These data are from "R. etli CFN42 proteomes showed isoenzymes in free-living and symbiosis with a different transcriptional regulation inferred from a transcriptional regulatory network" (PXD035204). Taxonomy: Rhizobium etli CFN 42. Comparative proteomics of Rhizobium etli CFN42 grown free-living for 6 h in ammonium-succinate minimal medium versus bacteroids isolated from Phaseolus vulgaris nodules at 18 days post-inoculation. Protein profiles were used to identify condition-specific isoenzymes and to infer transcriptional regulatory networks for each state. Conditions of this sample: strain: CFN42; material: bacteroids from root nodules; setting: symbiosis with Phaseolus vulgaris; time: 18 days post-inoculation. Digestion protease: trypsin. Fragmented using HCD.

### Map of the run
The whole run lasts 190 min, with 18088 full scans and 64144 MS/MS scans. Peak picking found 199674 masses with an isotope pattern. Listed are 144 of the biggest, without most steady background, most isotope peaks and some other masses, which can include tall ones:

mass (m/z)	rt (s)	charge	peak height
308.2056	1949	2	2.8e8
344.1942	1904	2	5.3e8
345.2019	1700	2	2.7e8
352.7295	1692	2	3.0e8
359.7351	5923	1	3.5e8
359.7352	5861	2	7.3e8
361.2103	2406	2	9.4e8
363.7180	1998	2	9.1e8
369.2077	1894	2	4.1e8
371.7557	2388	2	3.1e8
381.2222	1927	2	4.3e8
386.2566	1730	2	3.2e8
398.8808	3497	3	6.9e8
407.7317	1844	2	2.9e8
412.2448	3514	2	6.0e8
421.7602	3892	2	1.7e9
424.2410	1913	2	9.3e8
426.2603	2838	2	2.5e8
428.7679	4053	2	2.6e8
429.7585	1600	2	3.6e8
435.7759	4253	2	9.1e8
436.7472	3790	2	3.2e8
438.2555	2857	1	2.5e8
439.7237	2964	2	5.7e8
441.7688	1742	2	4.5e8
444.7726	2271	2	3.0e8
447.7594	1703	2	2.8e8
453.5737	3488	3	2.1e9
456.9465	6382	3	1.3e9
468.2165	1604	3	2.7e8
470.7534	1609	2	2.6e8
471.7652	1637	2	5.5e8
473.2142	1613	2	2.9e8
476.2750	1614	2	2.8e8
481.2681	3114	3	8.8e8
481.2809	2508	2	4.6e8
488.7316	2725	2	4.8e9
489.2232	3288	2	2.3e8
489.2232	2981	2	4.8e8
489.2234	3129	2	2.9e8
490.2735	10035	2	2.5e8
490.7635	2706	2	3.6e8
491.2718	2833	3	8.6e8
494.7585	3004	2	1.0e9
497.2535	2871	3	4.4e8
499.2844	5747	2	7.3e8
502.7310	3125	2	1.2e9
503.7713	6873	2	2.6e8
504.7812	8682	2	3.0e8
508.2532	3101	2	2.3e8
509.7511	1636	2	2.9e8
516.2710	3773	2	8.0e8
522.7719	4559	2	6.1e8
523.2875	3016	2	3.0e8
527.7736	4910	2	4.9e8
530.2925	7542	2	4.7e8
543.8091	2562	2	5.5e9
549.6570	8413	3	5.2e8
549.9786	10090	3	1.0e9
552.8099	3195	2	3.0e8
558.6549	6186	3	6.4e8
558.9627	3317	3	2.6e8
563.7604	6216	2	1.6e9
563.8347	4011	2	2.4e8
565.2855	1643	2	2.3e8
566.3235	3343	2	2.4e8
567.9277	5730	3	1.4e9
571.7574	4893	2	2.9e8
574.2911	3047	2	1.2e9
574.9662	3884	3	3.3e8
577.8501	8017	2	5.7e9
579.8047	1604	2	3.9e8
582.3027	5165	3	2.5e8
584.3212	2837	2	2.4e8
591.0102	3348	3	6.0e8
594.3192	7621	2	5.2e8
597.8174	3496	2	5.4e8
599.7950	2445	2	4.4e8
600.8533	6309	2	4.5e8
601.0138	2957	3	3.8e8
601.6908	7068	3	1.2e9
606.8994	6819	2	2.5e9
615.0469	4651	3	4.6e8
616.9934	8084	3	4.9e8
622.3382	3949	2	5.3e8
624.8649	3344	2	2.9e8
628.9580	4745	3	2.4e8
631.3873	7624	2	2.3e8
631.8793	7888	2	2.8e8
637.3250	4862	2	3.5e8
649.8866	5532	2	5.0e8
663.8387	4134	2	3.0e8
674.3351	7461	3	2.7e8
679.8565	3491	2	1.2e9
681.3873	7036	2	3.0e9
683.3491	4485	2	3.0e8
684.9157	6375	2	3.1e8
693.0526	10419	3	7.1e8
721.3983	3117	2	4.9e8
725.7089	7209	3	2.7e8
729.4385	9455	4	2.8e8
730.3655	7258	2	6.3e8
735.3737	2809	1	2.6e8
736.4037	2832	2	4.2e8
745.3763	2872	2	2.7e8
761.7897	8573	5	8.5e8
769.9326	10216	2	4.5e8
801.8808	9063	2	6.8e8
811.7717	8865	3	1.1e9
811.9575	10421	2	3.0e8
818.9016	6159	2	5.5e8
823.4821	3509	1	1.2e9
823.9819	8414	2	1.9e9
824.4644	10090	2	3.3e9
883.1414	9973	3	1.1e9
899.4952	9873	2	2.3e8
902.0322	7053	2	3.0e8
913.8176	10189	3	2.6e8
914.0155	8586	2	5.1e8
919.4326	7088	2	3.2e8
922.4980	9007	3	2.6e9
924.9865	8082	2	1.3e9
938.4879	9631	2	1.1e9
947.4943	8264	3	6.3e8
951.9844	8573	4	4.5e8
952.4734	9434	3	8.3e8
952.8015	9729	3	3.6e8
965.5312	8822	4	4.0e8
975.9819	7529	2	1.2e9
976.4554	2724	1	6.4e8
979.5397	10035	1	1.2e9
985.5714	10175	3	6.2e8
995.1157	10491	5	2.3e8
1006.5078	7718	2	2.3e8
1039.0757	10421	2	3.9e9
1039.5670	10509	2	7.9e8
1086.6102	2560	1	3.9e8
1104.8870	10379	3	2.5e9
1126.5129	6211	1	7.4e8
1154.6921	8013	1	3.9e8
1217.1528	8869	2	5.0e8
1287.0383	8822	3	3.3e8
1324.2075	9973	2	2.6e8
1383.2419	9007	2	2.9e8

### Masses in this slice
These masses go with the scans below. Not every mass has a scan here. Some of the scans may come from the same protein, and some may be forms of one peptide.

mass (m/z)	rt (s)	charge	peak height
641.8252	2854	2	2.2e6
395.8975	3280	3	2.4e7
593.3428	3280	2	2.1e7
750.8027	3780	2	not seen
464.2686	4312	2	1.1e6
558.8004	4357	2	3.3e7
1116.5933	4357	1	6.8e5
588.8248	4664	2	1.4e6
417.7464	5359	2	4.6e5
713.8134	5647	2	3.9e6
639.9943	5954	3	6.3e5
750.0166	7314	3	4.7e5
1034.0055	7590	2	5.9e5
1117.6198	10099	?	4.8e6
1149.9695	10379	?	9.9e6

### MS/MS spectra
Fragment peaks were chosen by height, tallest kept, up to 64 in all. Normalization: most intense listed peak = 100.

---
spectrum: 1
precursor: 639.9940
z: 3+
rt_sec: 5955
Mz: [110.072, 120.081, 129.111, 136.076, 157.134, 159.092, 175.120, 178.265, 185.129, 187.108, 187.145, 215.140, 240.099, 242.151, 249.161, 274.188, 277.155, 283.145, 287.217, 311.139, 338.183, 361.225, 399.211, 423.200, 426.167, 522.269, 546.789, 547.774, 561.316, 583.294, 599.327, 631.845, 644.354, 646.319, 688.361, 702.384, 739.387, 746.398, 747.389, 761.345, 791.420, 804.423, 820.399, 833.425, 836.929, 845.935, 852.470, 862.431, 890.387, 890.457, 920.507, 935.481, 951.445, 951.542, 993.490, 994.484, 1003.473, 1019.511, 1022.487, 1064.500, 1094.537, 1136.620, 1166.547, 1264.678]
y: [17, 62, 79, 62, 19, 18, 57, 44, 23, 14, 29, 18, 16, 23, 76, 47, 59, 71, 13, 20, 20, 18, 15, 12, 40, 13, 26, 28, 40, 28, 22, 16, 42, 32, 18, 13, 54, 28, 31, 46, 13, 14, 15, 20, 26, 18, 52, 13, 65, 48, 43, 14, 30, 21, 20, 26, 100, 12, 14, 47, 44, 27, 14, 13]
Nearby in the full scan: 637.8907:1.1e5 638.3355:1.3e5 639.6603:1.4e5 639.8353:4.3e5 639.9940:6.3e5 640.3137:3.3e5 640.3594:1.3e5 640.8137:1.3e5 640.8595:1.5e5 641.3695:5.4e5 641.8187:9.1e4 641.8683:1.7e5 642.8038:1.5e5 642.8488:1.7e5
First choice: FYDVQQGQVLVGGHDVR as its M+1 isotope
Certainty: 0.98
From: Multidrug ABC transporter, ATP-binding protein (RHE_PE00019, Q2K012)
Assigned peaks:
mz,ion
110.072,imm. H
120.081,imm. F
136.076,imm. Y
175.120,y_1+
274.188,y_2+
283.145,a_2+
311.139,b_2+
426.167,b_3+
583.294,y_5+
688.361,y_13-NH3++
739.387,y_7+
852.470,y_8+
951.542,y_9+
1136.620,y_11+
1264.678,y_12+

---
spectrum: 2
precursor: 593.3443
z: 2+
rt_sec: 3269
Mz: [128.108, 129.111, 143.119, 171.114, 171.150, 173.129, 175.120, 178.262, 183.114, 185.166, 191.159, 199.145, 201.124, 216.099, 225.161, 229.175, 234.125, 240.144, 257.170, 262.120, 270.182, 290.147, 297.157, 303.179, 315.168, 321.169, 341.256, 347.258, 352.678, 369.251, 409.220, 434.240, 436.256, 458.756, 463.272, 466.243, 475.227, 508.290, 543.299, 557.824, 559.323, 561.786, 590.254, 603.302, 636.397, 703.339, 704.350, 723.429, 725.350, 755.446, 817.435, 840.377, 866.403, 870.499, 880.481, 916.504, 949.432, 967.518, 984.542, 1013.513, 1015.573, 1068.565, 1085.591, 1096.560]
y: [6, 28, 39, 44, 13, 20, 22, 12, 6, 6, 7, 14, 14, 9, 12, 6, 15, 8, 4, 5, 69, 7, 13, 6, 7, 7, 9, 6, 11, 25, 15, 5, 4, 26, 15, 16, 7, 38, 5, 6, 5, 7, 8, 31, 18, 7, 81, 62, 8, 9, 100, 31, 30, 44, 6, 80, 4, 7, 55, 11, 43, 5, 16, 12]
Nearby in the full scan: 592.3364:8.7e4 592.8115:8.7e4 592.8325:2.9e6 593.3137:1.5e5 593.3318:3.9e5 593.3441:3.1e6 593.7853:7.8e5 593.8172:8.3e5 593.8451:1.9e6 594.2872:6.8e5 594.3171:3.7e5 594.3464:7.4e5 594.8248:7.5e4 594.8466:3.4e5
First choice: AVVVITHYQR
Certainty: 0.99
From: ABC transporter involved in Fe-S cluster assembly, ATP-binding protein (sufC, Q2K805)
Assigned peaks:
mz,ion
143.119,a_2+
171.114,b_2+
171.150,internal-VV-CO
175.120,y_1+
199.145,internal-VV
270.182,b_3+
303.179,y_2+
341.256,a_4+
352.678,y_5++
369.251,b_4+
409.220,y_6++
458.756,y_7++
466.243,y_3+
508.290,y_8++
557.824,y_9++
603.302,y_4+
704.350,y_5+
817.435,y_6+
916.504,y_7+
1015.573,y_8+

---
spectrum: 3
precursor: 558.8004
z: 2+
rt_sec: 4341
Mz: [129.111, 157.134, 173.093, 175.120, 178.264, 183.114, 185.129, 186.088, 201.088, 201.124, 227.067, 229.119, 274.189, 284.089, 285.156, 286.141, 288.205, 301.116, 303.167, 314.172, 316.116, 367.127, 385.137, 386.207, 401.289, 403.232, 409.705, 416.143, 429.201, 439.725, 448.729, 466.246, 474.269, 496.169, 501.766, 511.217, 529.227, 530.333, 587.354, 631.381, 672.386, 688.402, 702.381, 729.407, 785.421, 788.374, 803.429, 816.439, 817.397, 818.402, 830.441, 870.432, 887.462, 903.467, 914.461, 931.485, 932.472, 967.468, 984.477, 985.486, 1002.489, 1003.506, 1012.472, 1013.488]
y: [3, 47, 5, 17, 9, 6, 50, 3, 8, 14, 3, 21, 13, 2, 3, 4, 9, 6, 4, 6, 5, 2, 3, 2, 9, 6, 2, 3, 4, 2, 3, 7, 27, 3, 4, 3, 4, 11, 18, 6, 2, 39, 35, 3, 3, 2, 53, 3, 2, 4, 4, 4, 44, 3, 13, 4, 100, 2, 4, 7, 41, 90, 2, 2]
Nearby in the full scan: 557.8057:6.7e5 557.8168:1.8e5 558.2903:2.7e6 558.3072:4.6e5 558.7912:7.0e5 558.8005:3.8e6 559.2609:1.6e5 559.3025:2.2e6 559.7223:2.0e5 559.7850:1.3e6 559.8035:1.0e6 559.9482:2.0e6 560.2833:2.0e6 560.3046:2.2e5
First choice: IAEDGTEIIR
Certainty: 0.99
From: ABC transporter involved in Fe-S cluster assembly, ATP-binding protein (sufC, Q2K805)
Assigned peaks:
mz,ion
157.134,a_2+
173.093,internal-AE-CO
175.120,y_1+
185.129,b_2+
201.088,internal-AE
288.205,y_2+
314.172,b_3+
316.116,internal-AED
401.289,y_3+
429.201,b_4+
530.333,y_4+
631.381,y_5+
688.402,y_6+
785.421,y_7-H2O+
803.429,y_7+
914.461,y_8-H2O+
932.472,y_8+
1003.506,y_9+
Probably co-isolated: IDGQDIAEVR [z=2] - b_2+ 229.119, y_2+ 274.189, b_3+ 286.141, y_3+ 403.232, y_4+ 474.269, b_5+ 529.227, y_5+ 587.354, y_6+ 702.381, y_7+ 830.441, y_8+ 887.462, y_9+ 1002.489

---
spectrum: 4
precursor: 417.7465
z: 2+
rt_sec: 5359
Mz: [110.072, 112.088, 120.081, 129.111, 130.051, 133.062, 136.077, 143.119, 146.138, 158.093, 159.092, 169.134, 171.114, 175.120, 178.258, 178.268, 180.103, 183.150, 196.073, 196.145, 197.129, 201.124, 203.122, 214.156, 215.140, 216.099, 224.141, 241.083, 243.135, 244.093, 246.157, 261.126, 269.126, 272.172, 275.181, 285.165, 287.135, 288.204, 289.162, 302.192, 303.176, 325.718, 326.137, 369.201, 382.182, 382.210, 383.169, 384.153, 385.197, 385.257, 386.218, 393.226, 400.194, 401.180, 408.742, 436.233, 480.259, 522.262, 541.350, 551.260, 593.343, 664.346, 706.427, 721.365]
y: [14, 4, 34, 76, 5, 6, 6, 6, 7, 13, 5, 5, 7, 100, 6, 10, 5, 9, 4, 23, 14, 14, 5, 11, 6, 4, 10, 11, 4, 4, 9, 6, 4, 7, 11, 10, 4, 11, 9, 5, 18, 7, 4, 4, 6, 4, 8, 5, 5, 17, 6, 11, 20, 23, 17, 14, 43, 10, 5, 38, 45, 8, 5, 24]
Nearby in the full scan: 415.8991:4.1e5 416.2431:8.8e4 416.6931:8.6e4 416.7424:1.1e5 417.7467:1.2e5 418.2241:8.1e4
First choice: QLLSFAR
Certainty: 0.95
From: Multidrug ABC transporter, ATP-binding protein (RHE_PE00019, Q2K012)
Assigned peaks:
mz,ion
112.088,imm. R-NH3
120.081,imm. F
158.093,y_1-NH3+
175.120,y_1+
214.156,a_2+
224.141,b_2-H2O+
246.157,y_2+
393.226,y_3+
408.742,prec-H2O++
480.259,y_4+
593.343,y_5+
706.427,y_6+

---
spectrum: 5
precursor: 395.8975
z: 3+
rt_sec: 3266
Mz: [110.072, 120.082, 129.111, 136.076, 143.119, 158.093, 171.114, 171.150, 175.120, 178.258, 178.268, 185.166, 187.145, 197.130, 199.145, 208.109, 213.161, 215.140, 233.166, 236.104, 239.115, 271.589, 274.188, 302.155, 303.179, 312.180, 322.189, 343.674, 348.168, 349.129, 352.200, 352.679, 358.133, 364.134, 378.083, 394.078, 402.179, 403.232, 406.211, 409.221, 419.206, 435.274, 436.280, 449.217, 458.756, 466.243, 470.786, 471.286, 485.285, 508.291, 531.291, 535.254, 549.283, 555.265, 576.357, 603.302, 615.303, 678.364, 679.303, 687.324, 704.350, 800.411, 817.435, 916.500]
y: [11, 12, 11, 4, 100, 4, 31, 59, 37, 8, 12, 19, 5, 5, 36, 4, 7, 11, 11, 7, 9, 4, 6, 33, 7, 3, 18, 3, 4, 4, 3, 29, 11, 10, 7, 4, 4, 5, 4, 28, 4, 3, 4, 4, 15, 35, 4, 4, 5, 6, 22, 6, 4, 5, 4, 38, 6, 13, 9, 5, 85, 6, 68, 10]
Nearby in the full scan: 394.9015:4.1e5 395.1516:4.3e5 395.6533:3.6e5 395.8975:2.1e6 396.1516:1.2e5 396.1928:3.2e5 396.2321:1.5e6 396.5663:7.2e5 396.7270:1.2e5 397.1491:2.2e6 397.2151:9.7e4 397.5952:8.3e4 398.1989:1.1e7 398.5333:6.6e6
Same neutral mass as scan 2, at another charge and at about the same time. The peaks in common include scan 2's y_4+, y_5+, y_5++, y_6+, y_6++, y_7+, y_7++ and y_8++.
First choice: AVVVITHYQR
Certainty: 0.99
From: ABC transporter involved in Fe-S cluster assembly, ATP-binding protein (sufC, Q2K805)
Assigned peaks:
mz,ion
110.072,imm. H
136.076,imm. Y
143.119,a_2+
158.093,y_1-NH3+
171.114,b_2+
171.150,internal-VV-CO
175.120,y_1+
185.166,internal-VI-CO
187.145,internal-IT-CO
197.130,internal-IT-H2O
199.145,internal-VV
213.161,internal-VI
215.140,internal-IT
239.115,internal-TH
302.155,y_4++
303.179,y_2+
343.674,y_5-H2O++
352.200,internal-ITH
352.679,y_5++
402.179,internal-THY
409.221,y_6++
449.217,y_3-NH3+
458.756,y_7++
466.243,y_3+
508.291,y_8++
603.302,y_4+
687.324,y_5-NH3+
704.350,y_5+
800.411,y_6-NH3+
817.435,y_6+
916.500,y_7+

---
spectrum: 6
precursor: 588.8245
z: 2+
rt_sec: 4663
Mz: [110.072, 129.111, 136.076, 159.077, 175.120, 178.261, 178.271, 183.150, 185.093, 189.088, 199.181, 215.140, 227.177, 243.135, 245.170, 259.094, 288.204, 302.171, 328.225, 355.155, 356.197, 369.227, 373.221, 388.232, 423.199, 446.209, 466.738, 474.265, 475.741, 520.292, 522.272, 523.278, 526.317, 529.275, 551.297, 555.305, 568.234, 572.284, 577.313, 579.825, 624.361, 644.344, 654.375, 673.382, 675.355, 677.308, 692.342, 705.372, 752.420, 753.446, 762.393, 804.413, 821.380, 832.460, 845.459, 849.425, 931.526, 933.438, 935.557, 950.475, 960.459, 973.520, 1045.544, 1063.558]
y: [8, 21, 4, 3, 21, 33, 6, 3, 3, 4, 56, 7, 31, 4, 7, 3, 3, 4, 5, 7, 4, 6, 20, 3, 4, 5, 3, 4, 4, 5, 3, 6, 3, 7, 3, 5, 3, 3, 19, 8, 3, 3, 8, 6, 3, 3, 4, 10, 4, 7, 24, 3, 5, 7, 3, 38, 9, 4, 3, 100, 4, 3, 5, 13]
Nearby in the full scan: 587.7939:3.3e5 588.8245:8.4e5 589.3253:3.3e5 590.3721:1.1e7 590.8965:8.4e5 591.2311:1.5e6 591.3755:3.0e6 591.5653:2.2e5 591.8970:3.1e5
First choice: ILTSGQGFPTR
Certainty: 0.99
From: Probable transcriptional regulator protein, LacI family (RHE_PC00216, Q2K1R2)
Assigned peaks:
mz,ion
175.120,y_1+
189.088,internal-TS
199.181,a_2+
215.140,internal-LT
227.177,b_2+
302.171,internal-LTS
328.225,b_3+
356.197,y_3-NH3+
373.221,y_3+
466.738,y_9-H2O++
475.741,y_9++
520.292,y_4+
523.278,y_10-H2O++
577.313,y_5+
579.825,prec-H2O++
705.372,y_6+
762.393,y_7+
849.425,y_8+
950.475,y_9+
1045.544,y_10-H2O+
1063.558,y_10+

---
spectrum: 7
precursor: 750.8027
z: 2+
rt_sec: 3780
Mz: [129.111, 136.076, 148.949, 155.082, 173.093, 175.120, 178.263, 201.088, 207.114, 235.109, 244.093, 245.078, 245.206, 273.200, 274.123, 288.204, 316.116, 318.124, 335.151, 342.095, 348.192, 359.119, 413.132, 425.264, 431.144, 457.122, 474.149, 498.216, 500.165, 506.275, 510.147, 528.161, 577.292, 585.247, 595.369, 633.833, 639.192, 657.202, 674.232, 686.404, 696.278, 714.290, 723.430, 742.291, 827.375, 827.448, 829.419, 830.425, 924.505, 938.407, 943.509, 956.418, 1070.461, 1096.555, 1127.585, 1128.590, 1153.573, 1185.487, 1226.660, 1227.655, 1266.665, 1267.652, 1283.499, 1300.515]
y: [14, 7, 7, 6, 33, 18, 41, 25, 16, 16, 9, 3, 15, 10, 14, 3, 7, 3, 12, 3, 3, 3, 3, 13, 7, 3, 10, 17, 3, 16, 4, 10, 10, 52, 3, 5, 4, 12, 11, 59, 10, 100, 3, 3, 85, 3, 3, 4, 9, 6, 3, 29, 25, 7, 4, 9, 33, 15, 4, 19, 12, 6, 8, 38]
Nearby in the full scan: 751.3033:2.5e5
First choice: AEDDNEIESYC[Carbamidomethyl]R
Certainty: 0.99
From: Probable transcriptional regulator protein, TetR family (RHE_PC00053, Q2K198)
Assigned peaks:
mz,ion
136.076,imm. Y
173.093,a_2+
175.120,y_1+
201.088,b_2+
244.093,internal-NE
245.078,internal-ED
316.116,b_3+
318.124,y_2-NH3+
335.151,y_2+
359.119,internal-DNE
413.132,b_4-H2O+
431.144,b_4+
474.149,internal-EDDN
498.216,y_3+
528.161,b_5-NH3+
585.247,y_4+
657.202,b_6-NH3+
674.232,b_6+
696.278,y_5-H2O+
714.290,y_5+
742.291,prec-NH3++
827.375,y_6+
938.407,y_7-H2O+
956.418,y_7+
1070.461,y_8+
1185.487,y_9+
1283.499,y_10-NH3+
1300.515,y_10+
Probably co-isolated: AYLGGDSNQAVHIR [z=2] - b_2+ 235.109, y_2+ 288.204, b_3+ 348.192, y_3+ 425.264, y_5+ 595.369, y_6+ 723.430, y_8+ 924.505, y_10+ 1096.555, y_11+ 1153.573, y_12+ 1266.665

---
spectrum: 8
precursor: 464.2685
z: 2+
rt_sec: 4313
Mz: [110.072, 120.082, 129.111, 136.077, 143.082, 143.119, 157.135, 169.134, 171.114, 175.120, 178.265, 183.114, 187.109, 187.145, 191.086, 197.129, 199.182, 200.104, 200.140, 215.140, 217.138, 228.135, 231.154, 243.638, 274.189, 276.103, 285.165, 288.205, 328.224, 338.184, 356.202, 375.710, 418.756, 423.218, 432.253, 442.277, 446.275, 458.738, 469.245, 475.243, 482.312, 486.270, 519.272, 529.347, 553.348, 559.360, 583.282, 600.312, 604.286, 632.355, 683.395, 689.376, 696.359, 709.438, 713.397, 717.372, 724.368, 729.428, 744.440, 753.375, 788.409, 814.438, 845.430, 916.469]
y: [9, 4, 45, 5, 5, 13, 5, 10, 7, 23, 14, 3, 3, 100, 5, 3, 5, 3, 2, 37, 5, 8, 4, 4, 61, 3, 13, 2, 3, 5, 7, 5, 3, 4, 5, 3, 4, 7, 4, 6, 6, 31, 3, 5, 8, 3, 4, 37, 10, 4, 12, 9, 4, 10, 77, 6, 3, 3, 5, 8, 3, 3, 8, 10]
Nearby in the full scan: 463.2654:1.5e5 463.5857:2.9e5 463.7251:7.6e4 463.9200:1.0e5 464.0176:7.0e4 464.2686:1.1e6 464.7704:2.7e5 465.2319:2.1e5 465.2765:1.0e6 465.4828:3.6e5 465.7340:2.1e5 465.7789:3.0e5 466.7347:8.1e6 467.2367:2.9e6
First choice: TLLNPDVR
Certainty: 0.98
From: Probable transcriptional regulator protein, TetR family (RHE_PC00053, Q2K198)
Assigned peaks:
mz,ion
175.120,y_1+
187.145,a_2+
197.129,b_2-H2O+
200.140,internal-LN-CO
215.140,b_2+
228.135,internal-LN
243.638,y_4++
274.189,y_2+
328.224,b_3+
469.245,y_4-NH3+
486.270,y_4+
583.282,y_5-NH3+
600.312,y_5+
713.397,y_6+

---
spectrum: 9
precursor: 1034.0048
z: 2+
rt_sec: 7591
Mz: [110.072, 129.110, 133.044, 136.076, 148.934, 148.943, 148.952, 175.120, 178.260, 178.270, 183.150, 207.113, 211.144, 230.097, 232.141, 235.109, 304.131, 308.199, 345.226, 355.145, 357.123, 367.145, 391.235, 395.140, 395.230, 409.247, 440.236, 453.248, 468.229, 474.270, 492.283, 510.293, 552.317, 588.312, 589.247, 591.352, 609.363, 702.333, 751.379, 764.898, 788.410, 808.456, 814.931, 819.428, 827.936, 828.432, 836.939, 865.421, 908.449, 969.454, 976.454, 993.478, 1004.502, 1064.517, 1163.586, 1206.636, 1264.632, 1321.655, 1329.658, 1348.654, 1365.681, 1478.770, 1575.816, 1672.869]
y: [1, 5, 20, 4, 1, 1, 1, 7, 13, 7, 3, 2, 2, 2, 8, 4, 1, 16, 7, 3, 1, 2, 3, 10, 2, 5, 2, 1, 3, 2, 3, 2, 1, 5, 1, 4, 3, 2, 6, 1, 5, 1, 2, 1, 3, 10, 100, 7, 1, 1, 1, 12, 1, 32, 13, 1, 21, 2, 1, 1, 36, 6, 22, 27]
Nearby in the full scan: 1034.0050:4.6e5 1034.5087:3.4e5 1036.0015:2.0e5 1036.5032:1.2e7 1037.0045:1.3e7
First choice: YAC[Carbamidomethyl]PPITTVAQNYNEIGR
Certainty: 0.99
From: Probable transcriptional regulator protein, LacI family (RHE_PC00216, Q2K1R2)
Assigned peaks:
mz,ion
133.044,imm. C(cam)
136.076,imm. Y
175.120,y_1+
183.150,internal-PI-CO
207.113,a_2+
211.144,internal-PI
232.141,y_2+
235.109,b_2+
308.199,internal-PPI
345.226,y_3+
355.145,internal-C[Carbamidomethyl]PP
367.145,a_3+
395.140,b_3+
409.247,internal-PPIT
468.229,internal-C[Carbamidomethyl]PPI
474.270,y_4+
510.293,internal-PPITT
588.312,y_5+
589.247,b_5+
609.363,internal-PPITTV
702.333,b_6+
751.379,y_6+
788.410,y_14++
827.936,y_15-H2O++
828.432,y_15-NH3++
836.939,y_15++
865.421,y_7+
908.449,y_16-NH3++
976.454,y_8-NH3+
993.478,y_8+
1064.517,y_9+
1163.586,y_10+
1264.632,y_11+
1348.654,y_12-NH3+
1365.681,y_12+
1478.770,y_13+
1575.816,y_14+
1672.869,y_15+

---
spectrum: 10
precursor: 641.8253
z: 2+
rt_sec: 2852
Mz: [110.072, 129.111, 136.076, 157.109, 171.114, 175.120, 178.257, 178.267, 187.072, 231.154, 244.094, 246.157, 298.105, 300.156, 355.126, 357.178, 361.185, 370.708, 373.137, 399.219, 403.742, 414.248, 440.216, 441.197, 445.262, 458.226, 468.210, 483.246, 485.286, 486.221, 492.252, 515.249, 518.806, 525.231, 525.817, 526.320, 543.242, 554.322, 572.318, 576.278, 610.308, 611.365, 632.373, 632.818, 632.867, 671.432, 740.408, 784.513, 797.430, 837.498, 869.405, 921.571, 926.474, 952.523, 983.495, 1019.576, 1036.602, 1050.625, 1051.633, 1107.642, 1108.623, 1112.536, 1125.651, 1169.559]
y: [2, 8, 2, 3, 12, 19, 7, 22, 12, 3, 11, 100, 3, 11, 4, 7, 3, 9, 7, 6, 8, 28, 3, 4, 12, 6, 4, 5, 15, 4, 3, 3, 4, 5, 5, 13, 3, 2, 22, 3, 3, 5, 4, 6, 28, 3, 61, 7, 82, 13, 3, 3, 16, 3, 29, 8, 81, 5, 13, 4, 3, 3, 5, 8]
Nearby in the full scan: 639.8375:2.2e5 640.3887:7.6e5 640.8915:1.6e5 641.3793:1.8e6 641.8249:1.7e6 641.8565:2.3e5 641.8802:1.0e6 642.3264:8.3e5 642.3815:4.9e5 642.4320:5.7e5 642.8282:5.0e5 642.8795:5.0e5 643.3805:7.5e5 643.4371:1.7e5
First choice: LGEGEGPASAPAAR
Certainty: 0.99
From: Probable transcriptional regulator protein, LacI family (RHE_PC00216, Q2K1R2)
Assigned peaks:
mz,ion
157.109,y_1-H2O+
171.114,b_2+
175.120,y_1+
187.072,internal-GE
244.094,internal-GEG
246.157,y_2+
300.156,b_3+
357.178,b_4+
370.708,y_8++
373.137,internal-GEGE
399.219,y_9++
414.248,y_4+
458.226,a_5+
468.210,b_5-H2O+
483.246,y_11-H2O++
485.286,y_5+
486.221,b_5+
492.252,y_11++
515.249,a_6+
525.231,b_6-H2O+
543.242,b_6+
572.318,y_6+
576.278,y_13-H2O++
632.818,prec-H2O++
740.408,y_8+
797.430,y_9+
869.405,b_10+
926.474,y_10+
983.495,y_11+
1112.536,y_12+
1169.559,y_13+

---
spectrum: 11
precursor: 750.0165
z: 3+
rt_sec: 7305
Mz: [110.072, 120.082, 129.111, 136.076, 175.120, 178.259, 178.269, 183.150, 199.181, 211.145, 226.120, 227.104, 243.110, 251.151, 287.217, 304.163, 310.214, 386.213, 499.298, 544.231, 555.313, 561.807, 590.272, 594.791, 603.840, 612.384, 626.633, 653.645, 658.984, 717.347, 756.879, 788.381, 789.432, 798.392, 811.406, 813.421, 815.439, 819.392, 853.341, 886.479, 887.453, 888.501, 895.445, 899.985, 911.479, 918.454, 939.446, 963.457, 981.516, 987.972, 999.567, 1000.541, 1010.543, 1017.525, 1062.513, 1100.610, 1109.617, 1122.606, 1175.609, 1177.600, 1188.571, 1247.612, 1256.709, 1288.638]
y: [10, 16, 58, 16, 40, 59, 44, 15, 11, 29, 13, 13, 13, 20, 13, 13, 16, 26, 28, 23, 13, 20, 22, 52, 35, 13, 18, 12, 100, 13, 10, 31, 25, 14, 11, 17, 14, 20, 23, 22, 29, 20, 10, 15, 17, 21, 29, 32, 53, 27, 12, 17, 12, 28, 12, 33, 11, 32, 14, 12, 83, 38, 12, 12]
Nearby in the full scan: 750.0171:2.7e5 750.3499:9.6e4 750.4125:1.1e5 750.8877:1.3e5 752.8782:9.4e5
First choice: SGEPPC[Carbamidomethyl]YFGMPHVNTNALTR
Certainty: 0.90
From: Probable transcriptional regulator protein, LacI family (RHE_PC00216, Q2K1R2)
Assigned peaks:
mz,ion
110.072,imm. H
120.082,imm. F
136.076,imm. Y
175.120,y_1+
386.213,y_7-H2O++
561.807,y_10++
658.984,y_17+++
789.432,y_7+
888.501,y_8+
939.446,y_16++
987.972,y_17++
1122.606,y_10+

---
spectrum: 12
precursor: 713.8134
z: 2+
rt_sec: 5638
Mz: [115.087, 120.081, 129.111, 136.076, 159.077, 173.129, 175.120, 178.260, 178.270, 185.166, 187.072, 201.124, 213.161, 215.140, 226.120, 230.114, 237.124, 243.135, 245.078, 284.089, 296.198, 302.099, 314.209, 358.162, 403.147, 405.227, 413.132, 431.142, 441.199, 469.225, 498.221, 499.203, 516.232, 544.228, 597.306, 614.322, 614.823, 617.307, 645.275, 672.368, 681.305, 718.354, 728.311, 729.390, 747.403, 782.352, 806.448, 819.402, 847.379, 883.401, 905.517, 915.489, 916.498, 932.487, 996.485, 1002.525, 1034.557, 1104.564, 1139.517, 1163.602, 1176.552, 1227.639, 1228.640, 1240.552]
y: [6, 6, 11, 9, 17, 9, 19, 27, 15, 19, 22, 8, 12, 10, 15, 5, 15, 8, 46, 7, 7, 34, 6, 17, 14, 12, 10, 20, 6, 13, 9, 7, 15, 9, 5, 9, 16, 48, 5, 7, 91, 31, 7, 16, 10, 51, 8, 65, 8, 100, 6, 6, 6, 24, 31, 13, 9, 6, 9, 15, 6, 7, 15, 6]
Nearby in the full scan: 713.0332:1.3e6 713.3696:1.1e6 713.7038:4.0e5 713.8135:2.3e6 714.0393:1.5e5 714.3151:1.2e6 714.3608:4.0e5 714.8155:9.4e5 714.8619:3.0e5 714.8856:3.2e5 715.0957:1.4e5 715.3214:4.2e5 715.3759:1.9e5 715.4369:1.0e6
First choice: GEDELTTPDFM[Oxidation]R
Certainty: 0.99
From: ABC transporter involved in Fe-S cluster assembly, ATP-binding protein (sufC, Q2K805)
Assigned peaks:
mz,ion
120.081,imm. F
159.077,a_2+
175.120,y_1+
187.072,b_2+
215.140,internal-LT
243.135,internal-EL
245.078,internal-ED
284.089,b_3-H2O+
302.099,b_3+
358.162,internal-DEL
403.147,a_4+
405.227,y_3-CH4SO+
413.132,b_4-H2O+
431.142,b_4+
469.225,y_3+
516.232,a_5+
544.228,b_5+
617.307,y_5-CH4SO+
645.275,b_6+
681.305,y_5+
718.354,y_6-CH4SO+
728.311,b_7-H2O+
782.352,y_6+
819.402,y_7-CH4SO+
883.401,y_7+
932.487,y_8-CH4SO+
996.485,y_8+
1176.552,y_10-CH4SO+
1240.552,y_10+

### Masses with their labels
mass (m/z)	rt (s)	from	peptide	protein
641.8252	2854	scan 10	LGEGEGPASAPAAR	Probable transcriptional regulator protein, LacI family (Q2K1R2)
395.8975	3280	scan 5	AVVVITHYQR	sufC
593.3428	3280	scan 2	AVVVITHYQR	sufC
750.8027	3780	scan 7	AEDDNEIESYC[Carbamidomethyl]R	Probable transcriptional regulator protein, TetR family (Q2K198)
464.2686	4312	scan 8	TLLNPDVR	Probable transcriptional regulator protein, TetR family (Q2K198)
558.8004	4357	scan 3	IAEDGTEIIR	sufC
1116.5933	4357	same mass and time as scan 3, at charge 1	IAEDGTEIIR	sufC
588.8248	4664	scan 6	ILTSGQGFPTR	Probable transcriptional regulator protein, LacI family (Q2K1R2)
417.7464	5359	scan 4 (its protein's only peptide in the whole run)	QLLSFAR	Multidrug ABC transporter, ATP-binding protein (Q2K012) (rests on one peptide)
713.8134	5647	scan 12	GEDELTTPDFM[Oxidation]R	sufC
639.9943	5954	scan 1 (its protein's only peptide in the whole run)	FYDVQQGQVLVGGHDVR as its M+1 isotope	Multidrug ABC transporter, ATP-binding protein (Q2K012) (rests on one peptide)
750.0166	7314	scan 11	SGEPPC[Carbamidomethyl]YFGMPHVNTNALTR	Probable transcriptional regulator protein, LacI family (Q2K1R2)
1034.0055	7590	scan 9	YAC[Carbamidomethyl]PPITTVAQNYNEIGR	Probable transcriptional regulator protein, LacI family (Q2K1R2)
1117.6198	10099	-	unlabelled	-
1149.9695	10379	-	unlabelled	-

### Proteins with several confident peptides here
- Scans 1 and 4: 2 peptides of Multidrug ABC transporter, ATP-binding protein (RHE_PE00019, Q2K012). These scans cover residues 424-440 and 518-524 of its 632 residues.
- Scans 2, 3, 5 and 12: 3 peptides of ABC transporter involved in Fe-S cluster assembly, ATP-binding protein (sufC, Q2K805). These scans cover residues 11-20, 113-124 and 199-208 of its 251 residues.
- Scans 6, 9, 10 and 11: 4 peptides of Probable transcriptional regulator protein, LacI family (RHE_PC00216, Q2K1R2). These scans cover residues 179-198, 237-247, 292-309 and 319-332 of its 345 residues.
- Scans 7 and 8: 2 peptides of Probable transcriptional regulator protein, TetR family (RHE_PC00053, Q2K198). These scans cover residues 125-132 and 209-220 of its 237 residues.